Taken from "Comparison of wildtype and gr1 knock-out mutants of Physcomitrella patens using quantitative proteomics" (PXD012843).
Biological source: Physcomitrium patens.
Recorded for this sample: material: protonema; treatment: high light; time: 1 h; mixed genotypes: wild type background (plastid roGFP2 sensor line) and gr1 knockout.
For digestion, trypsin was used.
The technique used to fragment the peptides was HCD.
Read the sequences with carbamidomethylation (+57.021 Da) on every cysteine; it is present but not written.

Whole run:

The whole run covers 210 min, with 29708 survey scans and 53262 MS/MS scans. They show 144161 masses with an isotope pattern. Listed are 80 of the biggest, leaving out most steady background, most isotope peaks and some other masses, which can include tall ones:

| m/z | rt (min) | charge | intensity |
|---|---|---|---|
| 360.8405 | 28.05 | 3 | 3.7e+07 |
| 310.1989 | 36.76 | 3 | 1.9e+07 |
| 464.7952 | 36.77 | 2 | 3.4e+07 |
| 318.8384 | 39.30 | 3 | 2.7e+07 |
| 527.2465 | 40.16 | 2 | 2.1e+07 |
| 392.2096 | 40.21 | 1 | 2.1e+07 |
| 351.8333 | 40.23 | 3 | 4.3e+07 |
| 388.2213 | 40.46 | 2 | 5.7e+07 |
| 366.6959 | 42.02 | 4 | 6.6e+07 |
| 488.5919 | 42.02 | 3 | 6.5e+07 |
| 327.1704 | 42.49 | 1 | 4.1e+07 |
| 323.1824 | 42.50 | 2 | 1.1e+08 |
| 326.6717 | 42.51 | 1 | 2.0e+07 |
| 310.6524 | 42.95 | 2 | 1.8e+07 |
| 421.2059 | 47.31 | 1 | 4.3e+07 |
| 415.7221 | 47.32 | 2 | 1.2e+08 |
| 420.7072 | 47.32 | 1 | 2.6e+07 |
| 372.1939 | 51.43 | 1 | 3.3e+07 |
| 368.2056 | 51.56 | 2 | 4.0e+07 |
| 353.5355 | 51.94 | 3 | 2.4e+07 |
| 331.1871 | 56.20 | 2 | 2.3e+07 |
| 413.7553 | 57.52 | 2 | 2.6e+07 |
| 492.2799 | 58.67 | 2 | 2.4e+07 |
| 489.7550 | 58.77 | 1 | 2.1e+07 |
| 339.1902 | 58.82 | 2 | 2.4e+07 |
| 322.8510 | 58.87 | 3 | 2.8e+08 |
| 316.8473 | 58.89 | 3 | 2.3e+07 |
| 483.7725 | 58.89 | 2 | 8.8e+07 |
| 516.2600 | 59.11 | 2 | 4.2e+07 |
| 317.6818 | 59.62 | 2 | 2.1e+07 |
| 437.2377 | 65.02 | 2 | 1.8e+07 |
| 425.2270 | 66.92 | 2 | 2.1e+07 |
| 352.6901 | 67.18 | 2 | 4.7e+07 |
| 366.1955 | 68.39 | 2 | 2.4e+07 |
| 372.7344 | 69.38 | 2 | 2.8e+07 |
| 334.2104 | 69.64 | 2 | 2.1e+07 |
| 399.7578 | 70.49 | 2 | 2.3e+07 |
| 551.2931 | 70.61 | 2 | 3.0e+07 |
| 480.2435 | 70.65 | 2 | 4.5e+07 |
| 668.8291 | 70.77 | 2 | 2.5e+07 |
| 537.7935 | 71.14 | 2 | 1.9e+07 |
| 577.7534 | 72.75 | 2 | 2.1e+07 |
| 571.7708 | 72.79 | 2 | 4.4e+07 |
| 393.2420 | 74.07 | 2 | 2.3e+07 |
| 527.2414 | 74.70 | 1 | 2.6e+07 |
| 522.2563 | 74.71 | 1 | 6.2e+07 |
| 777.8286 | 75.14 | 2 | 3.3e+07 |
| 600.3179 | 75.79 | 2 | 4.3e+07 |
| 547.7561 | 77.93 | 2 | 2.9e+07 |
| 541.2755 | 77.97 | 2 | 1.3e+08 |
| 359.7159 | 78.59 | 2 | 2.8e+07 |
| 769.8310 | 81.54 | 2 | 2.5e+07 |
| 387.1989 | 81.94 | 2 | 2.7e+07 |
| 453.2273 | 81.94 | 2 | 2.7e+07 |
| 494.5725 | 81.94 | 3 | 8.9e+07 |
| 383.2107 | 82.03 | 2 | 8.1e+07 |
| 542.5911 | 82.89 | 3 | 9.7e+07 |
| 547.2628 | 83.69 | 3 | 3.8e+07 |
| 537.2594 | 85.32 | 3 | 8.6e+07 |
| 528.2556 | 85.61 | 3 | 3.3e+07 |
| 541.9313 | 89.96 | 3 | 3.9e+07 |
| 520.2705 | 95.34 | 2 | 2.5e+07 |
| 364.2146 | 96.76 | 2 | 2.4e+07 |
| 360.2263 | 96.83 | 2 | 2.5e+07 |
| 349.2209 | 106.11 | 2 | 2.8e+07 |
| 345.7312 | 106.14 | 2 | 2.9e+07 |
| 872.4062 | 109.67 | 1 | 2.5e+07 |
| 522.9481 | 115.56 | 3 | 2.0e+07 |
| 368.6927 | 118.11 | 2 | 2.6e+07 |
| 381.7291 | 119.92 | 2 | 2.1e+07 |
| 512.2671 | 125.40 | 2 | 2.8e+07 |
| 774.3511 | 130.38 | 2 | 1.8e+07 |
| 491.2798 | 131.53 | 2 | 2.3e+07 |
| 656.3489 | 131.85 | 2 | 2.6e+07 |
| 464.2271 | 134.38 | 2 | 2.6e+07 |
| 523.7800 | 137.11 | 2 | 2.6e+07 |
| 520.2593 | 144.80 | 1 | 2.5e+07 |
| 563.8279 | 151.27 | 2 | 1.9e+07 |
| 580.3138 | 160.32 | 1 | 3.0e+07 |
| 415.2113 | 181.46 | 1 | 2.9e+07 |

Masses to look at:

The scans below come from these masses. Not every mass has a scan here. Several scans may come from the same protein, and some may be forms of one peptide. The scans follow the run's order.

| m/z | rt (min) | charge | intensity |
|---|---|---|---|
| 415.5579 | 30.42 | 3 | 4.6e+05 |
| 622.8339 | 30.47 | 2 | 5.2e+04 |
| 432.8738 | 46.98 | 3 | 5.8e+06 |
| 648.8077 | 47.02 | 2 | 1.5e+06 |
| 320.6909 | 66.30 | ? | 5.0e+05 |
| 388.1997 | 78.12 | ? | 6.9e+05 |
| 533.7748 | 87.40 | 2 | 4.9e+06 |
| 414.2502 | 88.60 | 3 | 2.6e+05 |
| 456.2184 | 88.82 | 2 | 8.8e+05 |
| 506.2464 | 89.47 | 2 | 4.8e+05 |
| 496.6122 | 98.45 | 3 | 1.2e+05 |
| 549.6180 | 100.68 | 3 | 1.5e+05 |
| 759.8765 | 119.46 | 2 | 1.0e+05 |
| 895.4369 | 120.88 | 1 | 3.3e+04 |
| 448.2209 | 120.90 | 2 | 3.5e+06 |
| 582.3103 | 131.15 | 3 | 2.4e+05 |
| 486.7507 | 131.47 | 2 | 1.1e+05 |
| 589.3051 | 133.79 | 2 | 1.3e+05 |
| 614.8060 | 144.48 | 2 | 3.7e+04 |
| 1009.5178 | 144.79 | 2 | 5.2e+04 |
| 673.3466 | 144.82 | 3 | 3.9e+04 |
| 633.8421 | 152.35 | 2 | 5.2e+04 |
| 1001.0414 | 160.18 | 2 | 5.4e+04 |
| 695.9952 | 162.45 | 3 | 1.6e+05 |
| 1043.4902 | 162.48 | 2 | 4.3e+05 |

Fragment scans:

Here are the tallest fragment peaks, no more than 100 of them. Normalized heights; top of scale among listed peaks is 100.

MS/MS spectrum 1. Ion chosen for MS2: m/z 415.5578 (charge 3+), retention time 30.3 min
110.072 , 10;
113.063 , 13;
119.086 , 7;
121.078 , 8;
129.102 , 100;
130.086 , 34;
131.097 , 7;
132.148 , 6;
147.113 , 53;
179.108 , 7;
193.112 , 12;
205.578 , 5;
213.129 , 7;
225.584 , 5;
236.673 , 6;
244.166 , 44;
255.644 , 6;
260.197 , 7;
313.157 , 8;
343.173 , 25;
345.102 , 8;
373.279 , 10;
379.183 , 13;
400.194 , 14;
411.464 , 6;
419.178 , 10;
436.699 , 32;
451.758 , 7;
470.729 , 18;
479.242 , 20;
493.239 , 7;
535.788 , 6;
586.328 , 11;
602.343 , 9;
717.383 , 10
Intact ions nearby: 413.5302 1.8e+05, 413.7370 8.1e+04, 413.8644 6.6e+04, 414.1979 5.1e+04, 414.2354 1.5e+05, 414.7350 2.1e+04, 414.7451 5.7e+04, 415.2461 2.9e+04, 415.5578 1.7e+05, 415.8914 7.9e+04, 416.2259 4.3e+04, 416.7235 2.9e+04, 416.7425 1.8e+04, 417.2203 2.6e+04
Leading candidate: RADGKDNDLLK [firm, 99%]
Protein: Lipoxygenase (LOC112292633, A9U1H4)
Peak labels: 147.113 [y1 +K], 260.197 [y2 +L], 373.279 [y3 +L], 717.383 [y6 +DND], 343.173 [b3 +RAD], 400.194 [b4 +G], 379.183 [b7(2+) +KDN], 436.699 [b8(2+) +D], 493.239 [b9(2+) +L], 129.102 [y1-H2O], 130.086 [y1-NH3], 255.644 [b5-H2O(2+)], 313.157 [b6-H2O(2+)], 345.102 [internal DND]

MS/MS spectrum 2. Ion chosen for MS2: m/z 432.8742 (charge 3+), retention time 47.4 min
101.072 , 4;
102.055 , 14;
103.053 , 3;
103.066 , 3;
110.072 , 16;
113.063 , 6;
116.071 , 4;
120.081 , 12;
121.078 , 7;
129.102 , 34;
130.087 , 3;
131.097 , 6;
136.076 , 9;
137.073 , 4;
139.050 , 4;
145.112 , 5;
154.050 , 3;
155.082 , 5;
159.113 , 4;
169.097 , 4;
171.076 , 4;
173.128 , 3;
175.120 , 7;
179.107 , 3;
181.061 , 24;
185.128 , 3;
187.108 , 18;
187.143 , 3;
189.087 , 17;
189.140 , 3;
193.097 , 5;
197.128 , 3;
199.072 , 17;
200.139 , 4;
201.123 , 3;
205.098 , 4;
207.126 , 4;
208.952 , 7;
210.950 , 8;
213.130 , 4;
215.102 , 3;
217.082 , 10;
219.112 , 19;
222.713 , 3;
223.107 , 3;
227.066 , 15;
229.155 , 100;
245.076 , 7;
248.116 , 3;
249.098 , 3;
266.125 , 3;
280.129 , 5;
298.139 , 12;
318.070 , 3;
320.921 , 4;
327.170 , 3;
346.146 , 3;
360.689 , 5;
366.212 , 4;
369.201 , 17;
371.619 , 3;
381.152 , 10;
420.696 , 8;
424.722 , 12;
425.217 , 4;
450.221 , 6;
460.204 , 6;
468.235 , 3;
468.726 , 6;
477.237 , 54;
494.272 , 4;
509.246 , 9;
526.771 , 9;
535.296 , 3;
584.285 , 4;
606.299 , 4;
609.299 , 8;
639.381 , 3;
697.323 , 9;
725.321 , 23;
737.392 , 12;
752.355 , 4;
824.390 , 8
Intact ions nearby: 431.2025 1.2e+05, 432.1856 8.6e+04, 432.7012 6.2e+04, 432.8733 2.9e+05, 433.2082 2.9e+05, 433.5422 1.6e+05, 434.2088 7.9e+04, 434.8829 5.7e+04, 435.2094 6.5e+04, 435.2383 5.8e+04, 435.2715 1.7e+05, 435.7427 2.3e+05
Leading candidate: EDVSEKDQHPL [firm, 99%]
Protein: Lipoxygenase (LOC112292633, A9U1H4)
Peak labels: 229.155 [y2 +PL], 366.212 [y3 +H], 494.272 [y4 +Q], 609.299 [y5 +D], 737.392 [y6 +K], 369.201 [y6(2+)], 477.237 [y8(2+) +SE], 526.771 [y9(2+) +V], 584.285 [y10(2+) +D], 245.076 [b2 +ED], 360.689 [y6-NH3(2+)], 468.235 [y8-H2O(2+)], 468.726 [y8-NH3(2+)], 227.066 [b2-H2O], 102.055 [a1], 217.082 [a2], 159.113 [internal VS-CO], 169.097 [internal VS-H2O], 187.108 [internal VS], 215.102 [internal DV], 266.125 [internal QH], 381.152 [internal DQH], 460.204 [internal SEKD], 509.246 [internal KDQH], 101.072 [Q immonium], 110.072 [H immonium]

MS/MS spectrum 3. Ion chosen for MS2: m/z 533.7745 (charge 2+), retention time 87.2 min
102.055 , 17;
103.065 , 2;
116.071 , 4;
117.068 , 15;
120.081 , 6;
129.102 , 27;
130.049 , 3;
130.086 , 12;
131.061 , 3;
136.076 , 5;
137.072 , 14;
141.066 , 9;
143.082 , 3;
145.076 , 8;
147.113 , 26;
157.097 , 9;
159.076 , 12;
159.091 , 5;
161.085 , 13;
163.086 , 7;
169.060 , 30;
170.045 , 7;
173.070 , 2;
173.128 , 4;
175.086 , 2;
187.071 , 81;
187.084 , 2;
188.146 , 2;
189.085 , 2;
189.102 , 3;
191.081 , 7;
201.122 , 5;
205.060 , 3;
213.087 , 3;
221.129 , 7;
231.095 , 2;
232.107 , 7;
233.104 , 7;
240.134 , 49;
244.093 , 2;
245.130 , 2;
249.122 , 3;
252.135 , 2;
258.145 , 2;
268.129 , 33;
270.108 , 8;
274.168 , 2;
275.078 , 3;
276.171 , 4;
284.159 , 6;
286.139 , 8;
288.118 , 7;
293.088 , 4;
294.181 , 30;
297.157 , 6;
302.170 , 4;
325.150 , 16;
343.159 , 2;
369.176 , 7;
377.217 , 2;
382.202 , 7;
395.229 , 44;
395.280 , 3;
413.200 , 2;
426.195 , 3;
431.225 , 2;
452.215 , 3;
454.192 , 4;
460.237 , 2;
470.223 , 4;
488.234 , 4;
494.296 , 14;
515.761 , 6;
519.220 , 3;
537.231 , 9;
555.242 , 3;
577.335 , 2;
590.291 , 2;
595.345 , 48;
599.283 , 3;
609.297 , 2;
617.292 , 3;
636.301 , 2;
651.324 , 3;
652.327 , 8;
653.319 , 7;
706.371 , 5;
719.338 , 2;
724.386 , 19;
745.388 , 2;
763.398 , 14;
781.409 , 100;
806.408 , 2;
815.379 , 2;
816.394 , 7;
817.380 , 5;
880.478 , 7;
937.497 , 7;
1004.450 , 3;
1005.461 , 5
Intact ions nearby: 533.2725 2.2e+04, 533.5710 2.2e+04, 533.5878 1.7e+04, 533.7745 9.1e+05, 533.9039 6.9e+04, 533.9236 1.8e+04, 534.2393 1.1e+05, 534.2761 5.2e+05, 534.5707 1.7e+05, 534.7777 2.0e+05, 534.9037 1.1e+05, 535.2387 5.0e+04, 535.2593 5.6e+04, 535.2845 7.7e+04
Leading candidate: EGVGETVTFK [firm, 99%]
Protein: Lipoxygenase (LOC112292633, A9U1H4)
Peak labels: 147.113 [y1 +K], 294.181 [y2 +F], 395.229 [y3 +T], 494.296 [y4 +V], 595.345 [y5 +T], 724.386 [y6 +E], 781.409 [y7 +G], 880.478 [y8 +V], 937.497 [y9 +G], 187.071 [b2 +EG], 286.139 [b3 +V], 343.159 [b4 +G], 129.102 [y1-H2O], 130.086 [y1-NH3], 276.171 [y2-H2O], 377.217 [y3-H2O], 577.335 [y5-H2O], 706.371 [y6-H2O], 763.398 [y7-H2O], 382.202 [y7-H2O(2+)], 169.060 [b2-H2O], 268.129 [b3-H2O], 325.150 [b4-H2O], 454.192 [b5-H2O], 555.242 [b6-H2O], 102.055 [a1], 159.076 [a2], 258.145 [a3], 157.097 [internal GV], 173.128 [internal TV-CO], 201.122 [internal TV], 213.087 [internal ET-H2O], 221.129 [internal TF-CO], 231.095 [internal ET], 249.122 [internal TF], 270.108 [internal GET-H2O], 284.159 [internal TVT-H2O], 288.118 [internal GET], 302.170 [internal TVT], 120.081 [F immonium]

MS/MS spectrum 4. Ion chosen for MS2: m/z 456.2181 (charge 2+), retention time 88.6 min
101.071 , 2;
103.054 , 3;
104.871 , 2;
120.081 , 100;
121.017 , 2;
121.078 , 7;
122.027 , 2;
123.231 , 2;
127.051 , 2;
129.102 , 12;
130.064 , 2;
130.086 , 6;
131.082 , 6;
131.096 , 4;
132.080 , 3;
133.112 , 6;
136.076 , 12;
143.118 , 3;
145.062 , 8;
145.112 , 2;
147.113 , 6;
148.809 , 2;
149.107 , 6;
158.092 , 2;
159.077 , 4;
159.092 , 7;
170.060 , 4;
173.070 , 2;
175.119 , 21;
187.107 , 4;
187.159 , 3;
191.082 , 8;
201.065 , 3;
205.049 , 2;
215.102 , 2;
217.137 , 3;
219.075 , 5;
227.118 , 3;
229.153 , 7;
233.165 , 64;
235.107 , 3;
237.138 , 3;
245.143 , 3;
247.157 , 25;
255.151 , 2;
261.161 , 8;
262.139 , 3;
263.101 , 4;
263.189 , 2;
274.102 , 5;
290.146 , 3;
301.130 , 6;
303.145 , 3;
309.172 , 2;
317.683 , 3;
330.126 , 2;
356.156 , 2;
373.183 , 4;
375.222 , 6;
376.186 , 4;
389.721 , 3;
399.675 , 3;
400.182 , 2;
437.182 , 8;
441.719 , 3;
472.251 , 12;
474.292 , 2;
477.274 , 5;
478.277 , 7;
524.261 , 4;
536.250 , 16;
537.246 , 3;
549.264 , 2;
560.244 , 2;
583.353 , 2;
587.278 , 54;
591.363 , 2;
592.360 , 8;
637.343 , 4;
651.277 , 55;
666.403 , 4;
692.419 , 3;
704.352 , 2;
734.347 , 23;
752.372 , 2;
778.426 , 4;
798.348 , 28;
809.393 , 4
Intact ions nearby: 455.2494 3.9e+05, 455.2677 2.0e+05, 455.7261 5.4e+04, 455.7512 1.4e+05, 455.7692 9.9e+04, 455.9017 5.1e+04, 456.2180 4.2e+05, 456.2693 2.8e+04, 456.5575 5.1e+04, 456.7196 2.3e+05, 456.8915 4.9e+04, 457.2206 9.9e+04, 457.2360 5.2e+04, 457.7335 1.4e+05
Leading candidate: LFDVM[+15.9949]DR [firm, 99%]
Protein: Lipoxygenase (LOC112292633, A9U1H4)
Peak labels: 175.119 [y1 +R], 290.146 [y2 +D], 437.182 [y3 +M[+15.9949]], 536.250 [y4 +V], 651.277 [y5 +D], 798.348 [y6 +F], 399.675 [y6(2+)], 261.161 [b2 +LF], 376.186 [b3 +D], 158.092 [y1-NH3], 373.183 [y3-CH4SO], 472.251 [y4-CH4SO], 587.278 [y5-CH4SO], 734.347 [y6-CH4SO], 233.165 [a2], 187.107 [internal DV-CO], 215.102 [internal DV], 235.107 [internal FD-CO], 263.101 [internal FD], 120.081 [F immonium]
Likely also present: YKEQIDDVLDK [z=3] - 147.113 [y1], 262.139 [y2], 375.222 [y3], 474.292 [y4], 549.264 [b4], 704.352 [y6]

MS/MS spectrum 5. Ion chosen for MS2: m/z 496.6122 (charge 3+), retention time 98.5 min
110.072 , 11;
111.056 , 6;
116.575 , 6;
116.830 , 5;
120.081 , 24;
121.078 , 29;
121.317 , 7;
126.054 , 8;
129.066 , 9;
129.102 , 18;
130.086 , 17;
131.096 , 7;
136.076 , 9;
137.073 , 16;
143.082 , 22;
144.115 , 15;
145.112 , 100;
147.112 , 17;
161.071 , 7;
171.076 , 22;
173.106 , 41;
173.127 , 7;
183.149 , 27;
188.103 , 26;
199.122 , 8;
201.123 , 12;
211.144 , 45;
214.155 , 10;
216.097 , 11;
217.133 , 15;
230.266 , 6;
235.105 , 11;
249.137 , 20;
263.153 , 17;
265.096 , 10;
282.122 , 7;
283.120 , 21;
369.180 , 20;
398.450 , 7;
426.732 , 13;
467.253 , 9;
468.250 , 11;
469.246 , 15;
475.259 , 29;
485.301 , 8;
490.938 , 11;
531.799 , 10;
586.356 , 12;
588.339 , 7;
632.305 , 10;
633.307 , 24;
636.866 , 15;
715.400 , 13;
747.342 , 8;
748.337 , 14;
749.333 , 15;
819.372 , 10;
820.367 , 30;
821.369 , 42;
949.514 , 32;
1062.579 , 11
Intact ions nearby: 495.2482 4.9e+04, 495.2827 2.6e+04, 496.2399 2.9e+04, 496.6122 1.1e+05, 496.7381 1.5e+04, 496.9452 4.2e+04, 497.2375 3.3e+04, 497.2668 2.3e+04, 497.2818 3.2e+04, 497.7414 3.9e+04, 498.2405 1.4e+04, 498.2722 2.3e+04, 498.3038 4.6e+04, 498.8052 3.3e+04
Leading candidate: NTPLLPHETPAGLK [firm, 99%]
Protein: Lipoxygenase (LOC112292633, A9U1H4)
Peak labels: 147.112 [y1 +K], 485.301 [y5], 586.356 [y6 +T], 715.400 [y7 +E], 426.732 [y8(2+) +H], 949.514 [y9 +P], 475.259 [y9(2+)], 1062.579 [y10 +L], 531.799 [y10(2+)], 588.339 [y11(2+) +L], 636.866 [y12(2+) +P], 216.097 [b2 +NT], 129.102 [y1-H2O], 130.086 [y1-NH3], 188.103 [a2], 490.938 [prec-NH3(3+)], 110.072 [H immonium]

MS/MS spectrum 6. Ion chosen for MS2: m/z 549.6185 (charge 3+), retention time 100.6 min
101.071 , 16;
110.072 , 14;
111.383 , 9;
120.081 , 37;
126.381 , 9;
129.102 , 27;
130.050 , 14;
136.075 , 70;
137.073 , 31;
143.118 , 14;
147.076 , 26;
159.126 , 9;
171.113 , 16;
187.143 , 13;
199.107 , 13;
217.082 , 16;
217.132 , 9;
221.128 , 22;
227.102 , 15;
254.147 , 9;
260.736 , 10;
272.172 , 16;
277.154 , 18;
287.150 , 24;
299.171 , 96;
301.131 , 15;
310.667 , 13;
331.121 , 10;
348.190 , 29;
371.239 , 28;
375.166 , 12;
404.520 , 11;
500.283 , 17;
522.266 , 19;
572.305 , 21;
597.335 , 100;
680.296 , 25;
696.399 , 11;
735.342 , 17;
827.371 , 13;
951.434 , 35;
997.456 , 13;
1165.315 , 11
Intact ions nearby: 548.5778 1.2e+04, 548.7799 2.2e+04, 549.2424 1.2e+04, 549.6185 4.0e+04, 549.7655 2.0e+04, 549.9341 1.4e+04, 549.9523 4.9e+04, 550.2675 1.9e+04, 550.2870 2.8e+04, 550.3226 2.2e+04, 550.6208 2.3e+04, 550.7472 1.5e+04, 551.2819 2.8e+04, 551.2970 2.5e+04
Leading candidate: KLSQDYTDVPEVPR [good, 90%]
Protein: Mitochondrial pyruvate carrier (PHYPA_029630, A9SKH0)
Peak labels: 272.172 [y2 +PR], 371.239 [y3 +V], 500.283 [y4 +E], 597.335 [y5 +P], 299.171 [y5(2+)], 696.399 [y6 +V], 572.305 [b5], 951.434 [b8 +YTD], 199.107 [internal PE-CO], 217.082 [internal TD], 227.102 [internal PE], 101.071 [Q immonium], 136.075 [Y immonium]

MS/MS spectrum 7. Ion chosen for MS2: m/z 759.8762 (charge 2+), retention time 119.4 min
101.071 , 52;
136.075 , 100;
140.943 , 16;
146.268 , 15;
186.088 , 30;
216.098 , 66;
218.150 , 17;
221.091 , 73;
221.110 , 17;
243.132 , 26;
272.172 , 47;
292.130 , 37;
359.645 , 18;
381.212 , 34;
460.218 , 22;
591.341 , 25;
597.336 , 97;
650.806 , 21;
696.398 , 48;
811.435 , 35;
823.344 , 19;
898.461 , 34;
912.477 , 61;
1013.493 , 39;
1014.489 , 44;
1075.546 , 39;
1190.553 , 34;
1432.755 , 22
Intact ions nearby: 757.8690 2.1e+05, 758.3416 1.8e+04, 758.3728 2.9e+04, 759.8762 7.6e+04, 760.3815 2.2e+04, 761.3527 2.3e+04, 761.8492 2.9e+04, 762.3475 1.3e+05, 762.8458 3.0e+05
Against scan 6, the neutral mass is about 128.10 Da lighter. The peaks in common include that scan's y2, y5 and y6. Shifted by that mass: scan 6's b8 to 823.344 (b7 here).
Leading candidate: LSQDYTDVPEVPR [firm, 99%]
Protein: Mitochondrial pyruvate carrier (PHYPA_029630, A9SKH0)
Peak labels: 272.172 [y2 +PR], 597.336 [y5 +PEV], 696.398 [y6 +V], 811.435 [y7 +D], 912.477 [y8 +T], 1075.546 [y9 +Y], 1190.553 [y10 +D], 823.344 [b7], 650.806 [y11-H2O(2+)], 216.098 [internal SQ], 101.071 [Q immonium], 136.075 [Y immonium]
Likely also present: YGANVDGYSPIYAK [z=2] - 218.150 [y2], 221.091 [b2], 292.130 [b3], 381.212 [y3], 898.461 [y8], 1013.493 [y9]

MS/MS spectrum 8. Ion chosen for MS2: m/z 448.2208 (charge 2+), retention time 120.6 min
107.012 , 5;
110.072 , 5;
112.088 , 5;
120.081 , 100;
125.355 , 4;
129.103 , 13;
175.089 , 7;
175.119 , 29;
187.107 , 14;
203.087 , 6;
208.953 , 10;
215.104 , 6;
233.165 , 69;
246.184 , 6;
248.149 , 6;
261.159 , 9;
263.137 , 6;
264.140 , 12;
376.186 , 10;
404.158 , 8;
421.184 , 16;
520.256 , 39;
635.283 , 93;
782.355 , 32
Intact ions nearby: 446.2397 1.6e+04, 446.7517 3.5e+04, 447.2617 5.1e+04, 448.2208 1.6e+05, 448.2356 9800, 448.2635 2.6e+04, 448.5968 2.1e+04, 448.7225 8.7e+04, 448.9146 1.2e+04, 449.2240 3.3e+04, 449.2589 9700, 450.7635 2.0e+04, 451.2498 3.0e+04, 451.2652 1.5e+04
Compared with scan 4, the neutral mass is about 15.99 Da lighter. Shared peaks include that scan's b2, b3 and y1. Moved by the same mass: that scan's y3 to 421.184, y4 to 520.256, y5 to 635.283, y6 to 782.355.
Leading candidate: LFDVMDR [firm, 99%]
Protein: Lipoxygenase (LOC112292633, A9U1H4)
Peak labels: 175.119 [y1 +R], 421.184 [y3 +MD], 520.256 [y4 +V], 635.283 [y5 +D], 782.355 [y6 +F], 261.159 [b2 +LF], 376.186 [b3 +D], 404.158 [y3-NH3], 233.165 [a2], 187.107 [internal DV-CO], 215.104 [internal DV], 112.088 [R-NH3 immonium], 120.081 [F immonium]

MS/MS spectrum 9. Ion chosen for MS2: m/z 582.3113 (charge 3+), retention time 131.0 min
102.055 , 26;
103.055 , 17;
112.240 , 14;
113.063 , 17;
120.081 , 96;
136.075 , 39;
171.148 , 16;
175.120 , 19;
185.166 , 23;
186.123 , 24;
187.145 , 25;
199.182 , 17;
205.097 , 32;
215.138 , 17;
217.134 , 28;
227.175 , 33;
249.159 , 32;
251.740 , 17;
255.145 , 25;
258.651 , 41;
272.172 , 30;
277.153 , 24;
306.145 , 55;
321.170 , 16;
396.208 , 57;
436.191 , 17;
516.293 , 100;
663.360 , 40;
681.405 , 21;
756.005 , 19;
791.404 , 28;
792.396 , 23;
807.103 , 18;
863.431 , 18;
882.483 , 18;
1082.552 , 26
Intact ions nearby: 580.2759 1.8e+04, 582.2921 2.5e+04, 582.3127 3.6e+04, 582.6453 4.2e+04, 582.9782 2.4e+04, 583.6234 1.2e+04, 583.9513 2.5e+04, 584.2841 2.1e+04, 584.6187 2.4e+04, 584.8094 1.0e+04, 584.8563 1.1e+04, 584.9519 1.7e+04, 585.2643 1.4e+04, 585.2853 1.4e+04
Leading candidate: NVRPTLGGSAEFPFPR [good, 90%]
Protein: Lipoxygenase (LOC112292633, A9U1H4)
Peak labels: 175.120 [y1 +R], 272.172 [y2 +P], 516.293 [y4 +PF], 258.651 [y4(2+)], 663.360 [y5 +F], 792.396 [y6 +E], 863.431 [y7 +A], 681.405 [b6], 882.483 [b9 +GGS], 1082.552 [b11 +AE], 255.145 [y2-NH3], 186.123 [a2], 187.145 [internal TL-CO], 215.138 [internal TL], 102.055 [E immonium], 120.081 [F immonium]

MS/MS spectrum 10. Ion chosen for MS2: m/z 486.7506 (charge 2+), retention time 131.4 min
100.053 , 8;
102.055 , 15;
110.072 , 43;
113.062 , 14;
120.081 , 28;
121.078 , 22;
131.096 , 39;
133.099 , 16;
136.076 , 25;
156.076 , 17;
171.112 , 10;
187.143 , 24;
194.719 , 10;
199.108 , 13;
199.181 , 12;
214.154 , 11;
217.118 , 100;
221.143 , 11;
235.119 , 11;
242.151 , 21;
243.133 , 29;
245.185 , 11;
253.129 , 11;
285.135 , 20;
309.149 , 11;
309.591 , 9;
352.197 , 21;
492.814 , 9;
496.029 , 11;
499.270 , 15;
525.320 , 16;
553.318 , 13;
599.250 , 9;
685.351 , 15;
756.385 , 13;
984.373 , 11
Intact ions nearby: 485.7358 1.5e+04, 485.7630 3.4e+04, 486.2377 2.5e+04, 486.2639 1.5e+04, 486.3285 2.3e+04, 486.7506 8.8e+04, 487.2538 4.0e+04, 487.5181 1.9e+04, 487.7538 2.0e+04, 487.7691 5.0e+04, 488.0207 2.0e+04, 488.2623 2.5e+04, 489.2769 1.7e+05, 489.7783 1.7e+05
Leading candidate: TIHFWAPT [good, 95%]
Protein: Mitochondrial pyruvate carrier (PHYPA_029630, A9SKH0)
Peak labels: 217.118 [y2 +PT], 352.197 [b3 +TIH], 499.270 [b4 +F], 685.351 [b5 +W], 756.385 [b6 +A], 102.055 [y1-H2O], 199.108 [y2-H2O], 187.143 [a2], 285.135 [internal HF], 110.072 [H immonium], 120.081 [F immonium]

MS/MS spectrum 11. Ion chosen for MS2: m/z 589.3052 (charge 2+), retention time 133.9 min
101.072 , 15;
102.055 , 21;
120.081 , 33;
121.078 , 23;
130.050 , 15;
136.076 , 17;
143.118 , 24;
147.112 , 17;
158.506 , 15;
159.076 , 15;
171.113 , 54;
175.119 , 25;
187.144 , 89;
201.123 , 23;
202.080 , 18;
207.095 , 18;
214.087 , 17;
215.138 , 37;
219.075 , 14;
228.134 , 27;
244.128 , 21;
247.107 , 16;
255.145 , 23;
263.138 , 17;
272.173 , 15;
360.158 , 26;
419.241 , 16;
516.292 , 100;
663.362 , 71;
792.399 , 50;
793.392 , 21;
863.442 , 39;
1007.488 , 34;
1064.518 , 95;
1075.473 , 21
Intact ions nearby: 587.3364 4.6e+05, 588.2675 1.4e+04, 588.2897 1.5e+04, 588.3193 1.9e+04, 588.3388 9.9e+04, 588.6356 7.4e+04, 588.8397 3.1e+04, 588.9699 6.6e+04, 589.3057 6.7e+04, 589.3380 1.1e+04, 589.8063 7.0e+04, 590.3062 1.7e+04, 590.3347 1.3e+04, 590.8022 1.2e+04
Against scan 9, the neutral mass is about 567.32 Da lighter. The peaks in common include that scan's y1, y2, y4, y5, y6 and y7.
Leading candidate: LGGSAEFPFPR [firm, 99%]
Protein: Lipoxygenase (LOC112292633, A9U1H4)
Peak labels: 175.119 [y1 +R], 272.173 [y2 +P], 419.241 [y3 +F], 516.292 [y4 +P], 663.362 [y5 +F], 792.399 [y6 +E], 863.442 [y7 +A], 1007.488 [y9 +GS], 1064.518 [y10 +G], 171.113 [b2 +LG], 228.134 [b3 +G], 255.145 [y2-NH3], 143.118 [a2], 159.076 [internal SA], 102.055 [E immonium], 120.081 [F immonium]

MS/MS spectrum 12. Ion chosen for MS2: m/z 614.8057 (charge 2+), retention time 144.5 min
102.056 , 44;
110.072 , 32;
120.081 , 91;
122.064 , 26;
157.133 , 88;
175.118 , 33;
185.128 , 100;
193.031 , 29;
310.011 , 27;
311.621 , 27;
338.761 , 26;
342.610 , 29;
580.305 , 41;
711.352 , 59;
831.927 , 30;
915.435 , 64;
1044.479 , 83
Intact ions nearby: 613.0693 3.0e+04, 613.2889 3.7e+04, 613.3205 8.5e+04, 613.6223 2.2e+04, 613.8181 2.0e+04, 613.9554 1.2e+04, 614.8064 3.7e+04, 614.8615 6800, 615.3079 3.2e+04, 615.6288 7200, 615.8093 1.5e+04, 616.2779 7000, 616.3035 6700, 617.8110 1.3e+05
Leading candidate: LAEGFMELYR [firm, 99%]
Protein: Eukaryotic translation initiation factor 3 subunit H (LOC112277620, A0A7I4CZP8)
Peak labels: 175.118 [y1 +R], 580.305 [y4 +ELY], 711.352 [y5 +M], 915.435 [y7 +GF], 1044.479 [y8 +E], 185.128 [b2 +LA], 157.133 [a2], 102.056 [E immonium], 120.081 [F immonium]

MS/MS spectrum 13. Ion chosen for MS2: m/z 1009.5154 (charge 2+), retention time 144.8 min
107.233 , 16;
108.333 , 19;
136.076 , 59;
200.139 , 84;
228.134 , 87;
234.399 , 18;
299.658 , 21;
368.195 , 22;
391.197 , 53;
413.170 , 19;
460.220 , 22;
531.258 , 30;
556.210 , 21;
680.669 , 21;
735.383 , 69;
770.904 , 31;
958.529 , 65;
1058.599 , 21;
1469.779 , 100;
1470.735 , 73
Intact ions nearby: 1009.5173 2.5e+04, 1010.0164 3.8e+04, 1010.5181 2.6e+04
Leading candidate: NLYSAPGEEVGGINNVLGSK [good, 90%]
Protein: Lipoxygenase (LOC112292633, A9U1H4)
Peak labels: 958.529 [y10], 735.383 [y15(2+)], 770.904 [y16(2+) +A], 228.134 [b2 +NL], 391.197 [b3 +Y], 460.220 [b4-H2O], 531.258 [b5-H2O], 200.139 [a2], 413.170 [internal PGEE], 136.076 [Y immonium]

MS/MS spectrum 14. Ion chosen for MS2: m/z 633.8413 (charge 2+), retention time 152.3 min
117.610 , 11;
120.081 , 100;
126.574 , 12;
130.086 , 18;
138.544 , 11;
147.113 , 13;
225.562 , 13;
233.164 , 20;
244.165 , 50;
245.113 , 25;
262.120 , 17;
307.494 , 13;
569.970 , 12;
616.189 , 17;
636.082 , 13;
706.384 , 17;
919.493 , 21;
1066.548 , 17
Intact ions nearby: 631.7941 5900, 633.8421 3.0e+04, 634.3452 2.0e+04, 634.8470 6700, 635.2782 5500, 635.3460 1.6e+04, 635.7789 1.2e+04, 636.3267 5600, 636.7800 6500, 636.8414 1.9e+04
Leading candidate: LSFNVEFSVPK [firm, 99%]
Protein: Lipoxygenase (LOC112292633, A9U1H4)
Peak labels: 147.113 [y1 +K], 244.165 [y2 +P], 706.384 [y6], 919.493 [y8 +NV], 1066.548 [y9 +F], 130.086 [y1-NH3], 262.120 [internal FN], 120.081 [F immonium]

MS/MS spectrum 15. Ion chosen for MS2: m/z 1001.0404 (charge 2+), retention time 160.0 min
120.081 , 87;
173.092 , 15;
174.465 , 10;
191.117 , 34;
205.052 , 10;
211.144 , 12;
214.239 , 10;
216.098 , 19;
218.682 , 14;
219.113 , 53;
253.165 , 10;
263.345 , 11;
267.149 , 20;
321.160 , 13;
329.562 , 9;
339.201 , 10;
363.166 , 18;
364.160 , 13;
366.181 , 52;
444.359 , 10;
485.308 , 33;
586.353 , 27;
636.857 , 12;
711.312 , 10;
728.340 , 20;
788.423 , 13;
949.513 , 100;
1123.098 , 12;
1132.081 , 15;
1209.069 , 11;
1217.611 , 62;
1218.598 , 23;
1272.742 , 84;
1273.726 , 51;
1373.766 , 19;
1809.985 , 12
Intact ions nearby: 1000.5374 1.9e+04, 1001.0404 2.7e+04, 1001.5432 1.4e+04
Leading candidate: AFFFNTPLLPHETPAGLK picked at isotope +1 [good, 90%]
Protein: Lipoxygenase (LOC112292633, A9U1H4)
Peak labels: 485.308 [y5], 586.353 [y6 +T], 949.513 [y9 +PHE], 1272.742 [y12 +PLL], 636.857 [y12(2+)], 1373.766 [y13 +T], 219.113 [b2 +AF], 366.181 [b3 +F], 728.340 [b6 +FNT], 711.312 [b6-NH3], 191.117 [a2], 211.144 [internal PL], 216.098 [internal NT], 339.201 [internal PAGL], 363.166 [internal FNT], 364.160 [internal PHE], 120.081 [F immonium]

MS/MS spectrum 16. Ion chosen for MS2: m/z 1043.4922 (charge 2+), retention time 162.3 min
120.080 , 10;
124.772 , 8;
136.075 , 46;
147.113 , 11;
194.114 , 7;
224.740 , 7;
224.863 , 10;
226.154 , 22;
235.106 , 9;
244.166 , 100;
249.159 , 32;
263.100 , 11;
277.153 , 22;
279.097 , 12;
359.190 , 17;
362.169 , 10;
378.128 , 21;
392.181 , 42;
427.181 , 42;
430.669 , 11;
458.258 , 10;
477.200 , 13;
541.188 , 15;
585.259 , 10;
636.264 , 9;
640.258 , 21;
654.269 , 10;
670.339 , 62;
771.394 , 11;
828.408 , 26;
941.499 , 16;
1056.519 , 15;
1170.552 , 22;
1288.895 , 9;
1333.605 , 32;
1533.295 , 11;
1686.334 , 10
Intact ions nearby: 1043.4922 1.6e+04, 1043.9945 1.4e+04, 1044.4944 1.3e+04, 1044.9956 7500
Leading candidate: IYDFDVYNDLGTPDVDPK [firm, 99%]
Protein: Lipoxygenase (LOC112292633, A9U1H4)
Peak labels: 147.113 [y1 +K], 244.166 [y2 +P], 359.190 [y3 +D], 458.258 [y4 +V], 670.339 [y6 +PD], 771.394 [y7 +T], 828.408 [y8 +G], 941.499 [y9 +L], 1056.519 [y10 +D], 1170.552 [y11 +N], 1333.605 [y12 +Y], 277.153 [b2 +IY], 392.181 [b3 +D], 654.269 [b5 +FD], 226.154 [y2-H2O], 636.264 [b5-H2O], 249.159 [a2], 235.106 [internal DF-CO], 263.100 [internal DF], 279.097 [internal YD], 362.169 [internal FDV], 378.128 [internal DFD], 427.181 [internal PDVD], 477.200 [internal DFDV], 541.188 [internal YDFD], 120.080 [F immonium], 136.075 [Y immonium]

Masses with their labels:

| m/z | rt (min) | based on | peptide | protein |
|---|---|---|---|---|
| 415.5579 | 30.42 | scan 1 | RADGKDNDLLK | Lipoxygenase (A9U1H4) |
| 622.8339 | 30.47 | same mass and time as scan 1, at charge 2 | RADGKDNDLLK | Lipoxygenase (A9U1H4) |
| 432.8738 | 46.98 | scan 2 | EDVSEKDQHPL | Lipoxygenase (A9U1H4) |
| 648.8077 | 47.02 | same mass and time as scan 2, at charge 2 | EDVSEKDQHPL | Lipoxygenase (A9U1H4) |
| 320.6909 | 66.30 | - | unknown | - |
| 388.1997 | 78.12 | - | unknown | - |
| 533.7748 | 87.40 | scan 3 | EGVGETVTFK | Lipoxygenase (A9U1H4) |
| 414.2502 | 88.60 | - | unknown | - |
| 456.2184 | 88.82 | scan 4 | LFDVM[+15.9949]DR | Lipoxygenase (A9U1H4) |
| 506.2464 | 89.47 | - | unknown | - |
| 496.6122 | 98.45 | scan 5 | NTPLLPHETPAGLK | Lipoxygenase (A9U1H4) |
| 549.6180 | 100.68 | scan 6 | KLSQDYTDVPEVPR | Mitochondrial pyruvate carrier (A9SKH0) |
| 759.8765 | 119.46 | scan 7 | LSQDYTDVPEVPR | Mitochondrial pyruvate carrier (A9SKH0) |
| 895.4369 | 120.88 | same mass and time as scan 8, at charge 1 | LFDVMDR | Lipoxygenase (A9U1H4) |
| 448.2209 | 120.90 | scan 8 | LFDVMDR | Lipoxygenase (A9U1H4) |
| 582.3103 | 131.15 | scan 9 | NVRPTLGGSAEFPFPR | Lipoxygenase (A9U1H4) |
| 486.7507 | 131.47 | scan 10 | TIHFWAPT | Mitochondrial pyruvate carrier (A9SKH0) |
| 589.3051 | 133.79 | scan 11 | LGGSAEFPFPR | Lipoxygenase (A9U1H4) |
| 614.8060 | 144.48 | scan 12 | LAEGFMELYR | Eukaryotic translation initiation factor 3 subunit H (A0A7I4CZP8) |
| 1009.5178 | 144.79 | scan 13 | NLYSAPGEEVGGINNVLGSK | Lipoxygenase (A9U1H4) |
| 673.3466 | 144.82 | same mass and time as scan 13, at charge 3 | NLYSAPGEEVGGINNVLGSK | Lipoxygenase (A9U1H4) |
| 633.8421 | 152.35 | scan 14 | LSFNVEFSVPK | Lipoxygenase (A9U1H4) |
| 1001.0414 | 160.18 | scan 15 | AFFFNTPLLPHETPAGLK picked at isotope +1 | Lipoxygenase (A9U1H4) |
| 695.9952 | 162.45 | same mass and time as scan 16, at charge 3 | IYDFDVYNDLGTPDVDPK | Lipoxygenase (A9U1H4) |
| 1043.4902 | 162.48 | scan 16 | IYDFDVYNDLGTPDVDPK | Lipoxygenase (A9U1H4) |

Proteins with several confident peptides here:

- Scans 1, 2, 3, 4, 5, 8, 9, 11, 13, 14, 15 and 16: 11 peptides of Lipoxygenase (LOC112292633, A9U1H4). These scans cover residues 70-79, 90-96, 151-161, 212-229, 253-286, 358-388 and 398-408 of its 922 residues.
- Scans 6, 7 and 10: 3 peptides of Mitochondrial pyruvate carrier (PHYPA_029630, A9SKH0). These scans cover residues 17-24 and 91-104 of its 113 residues.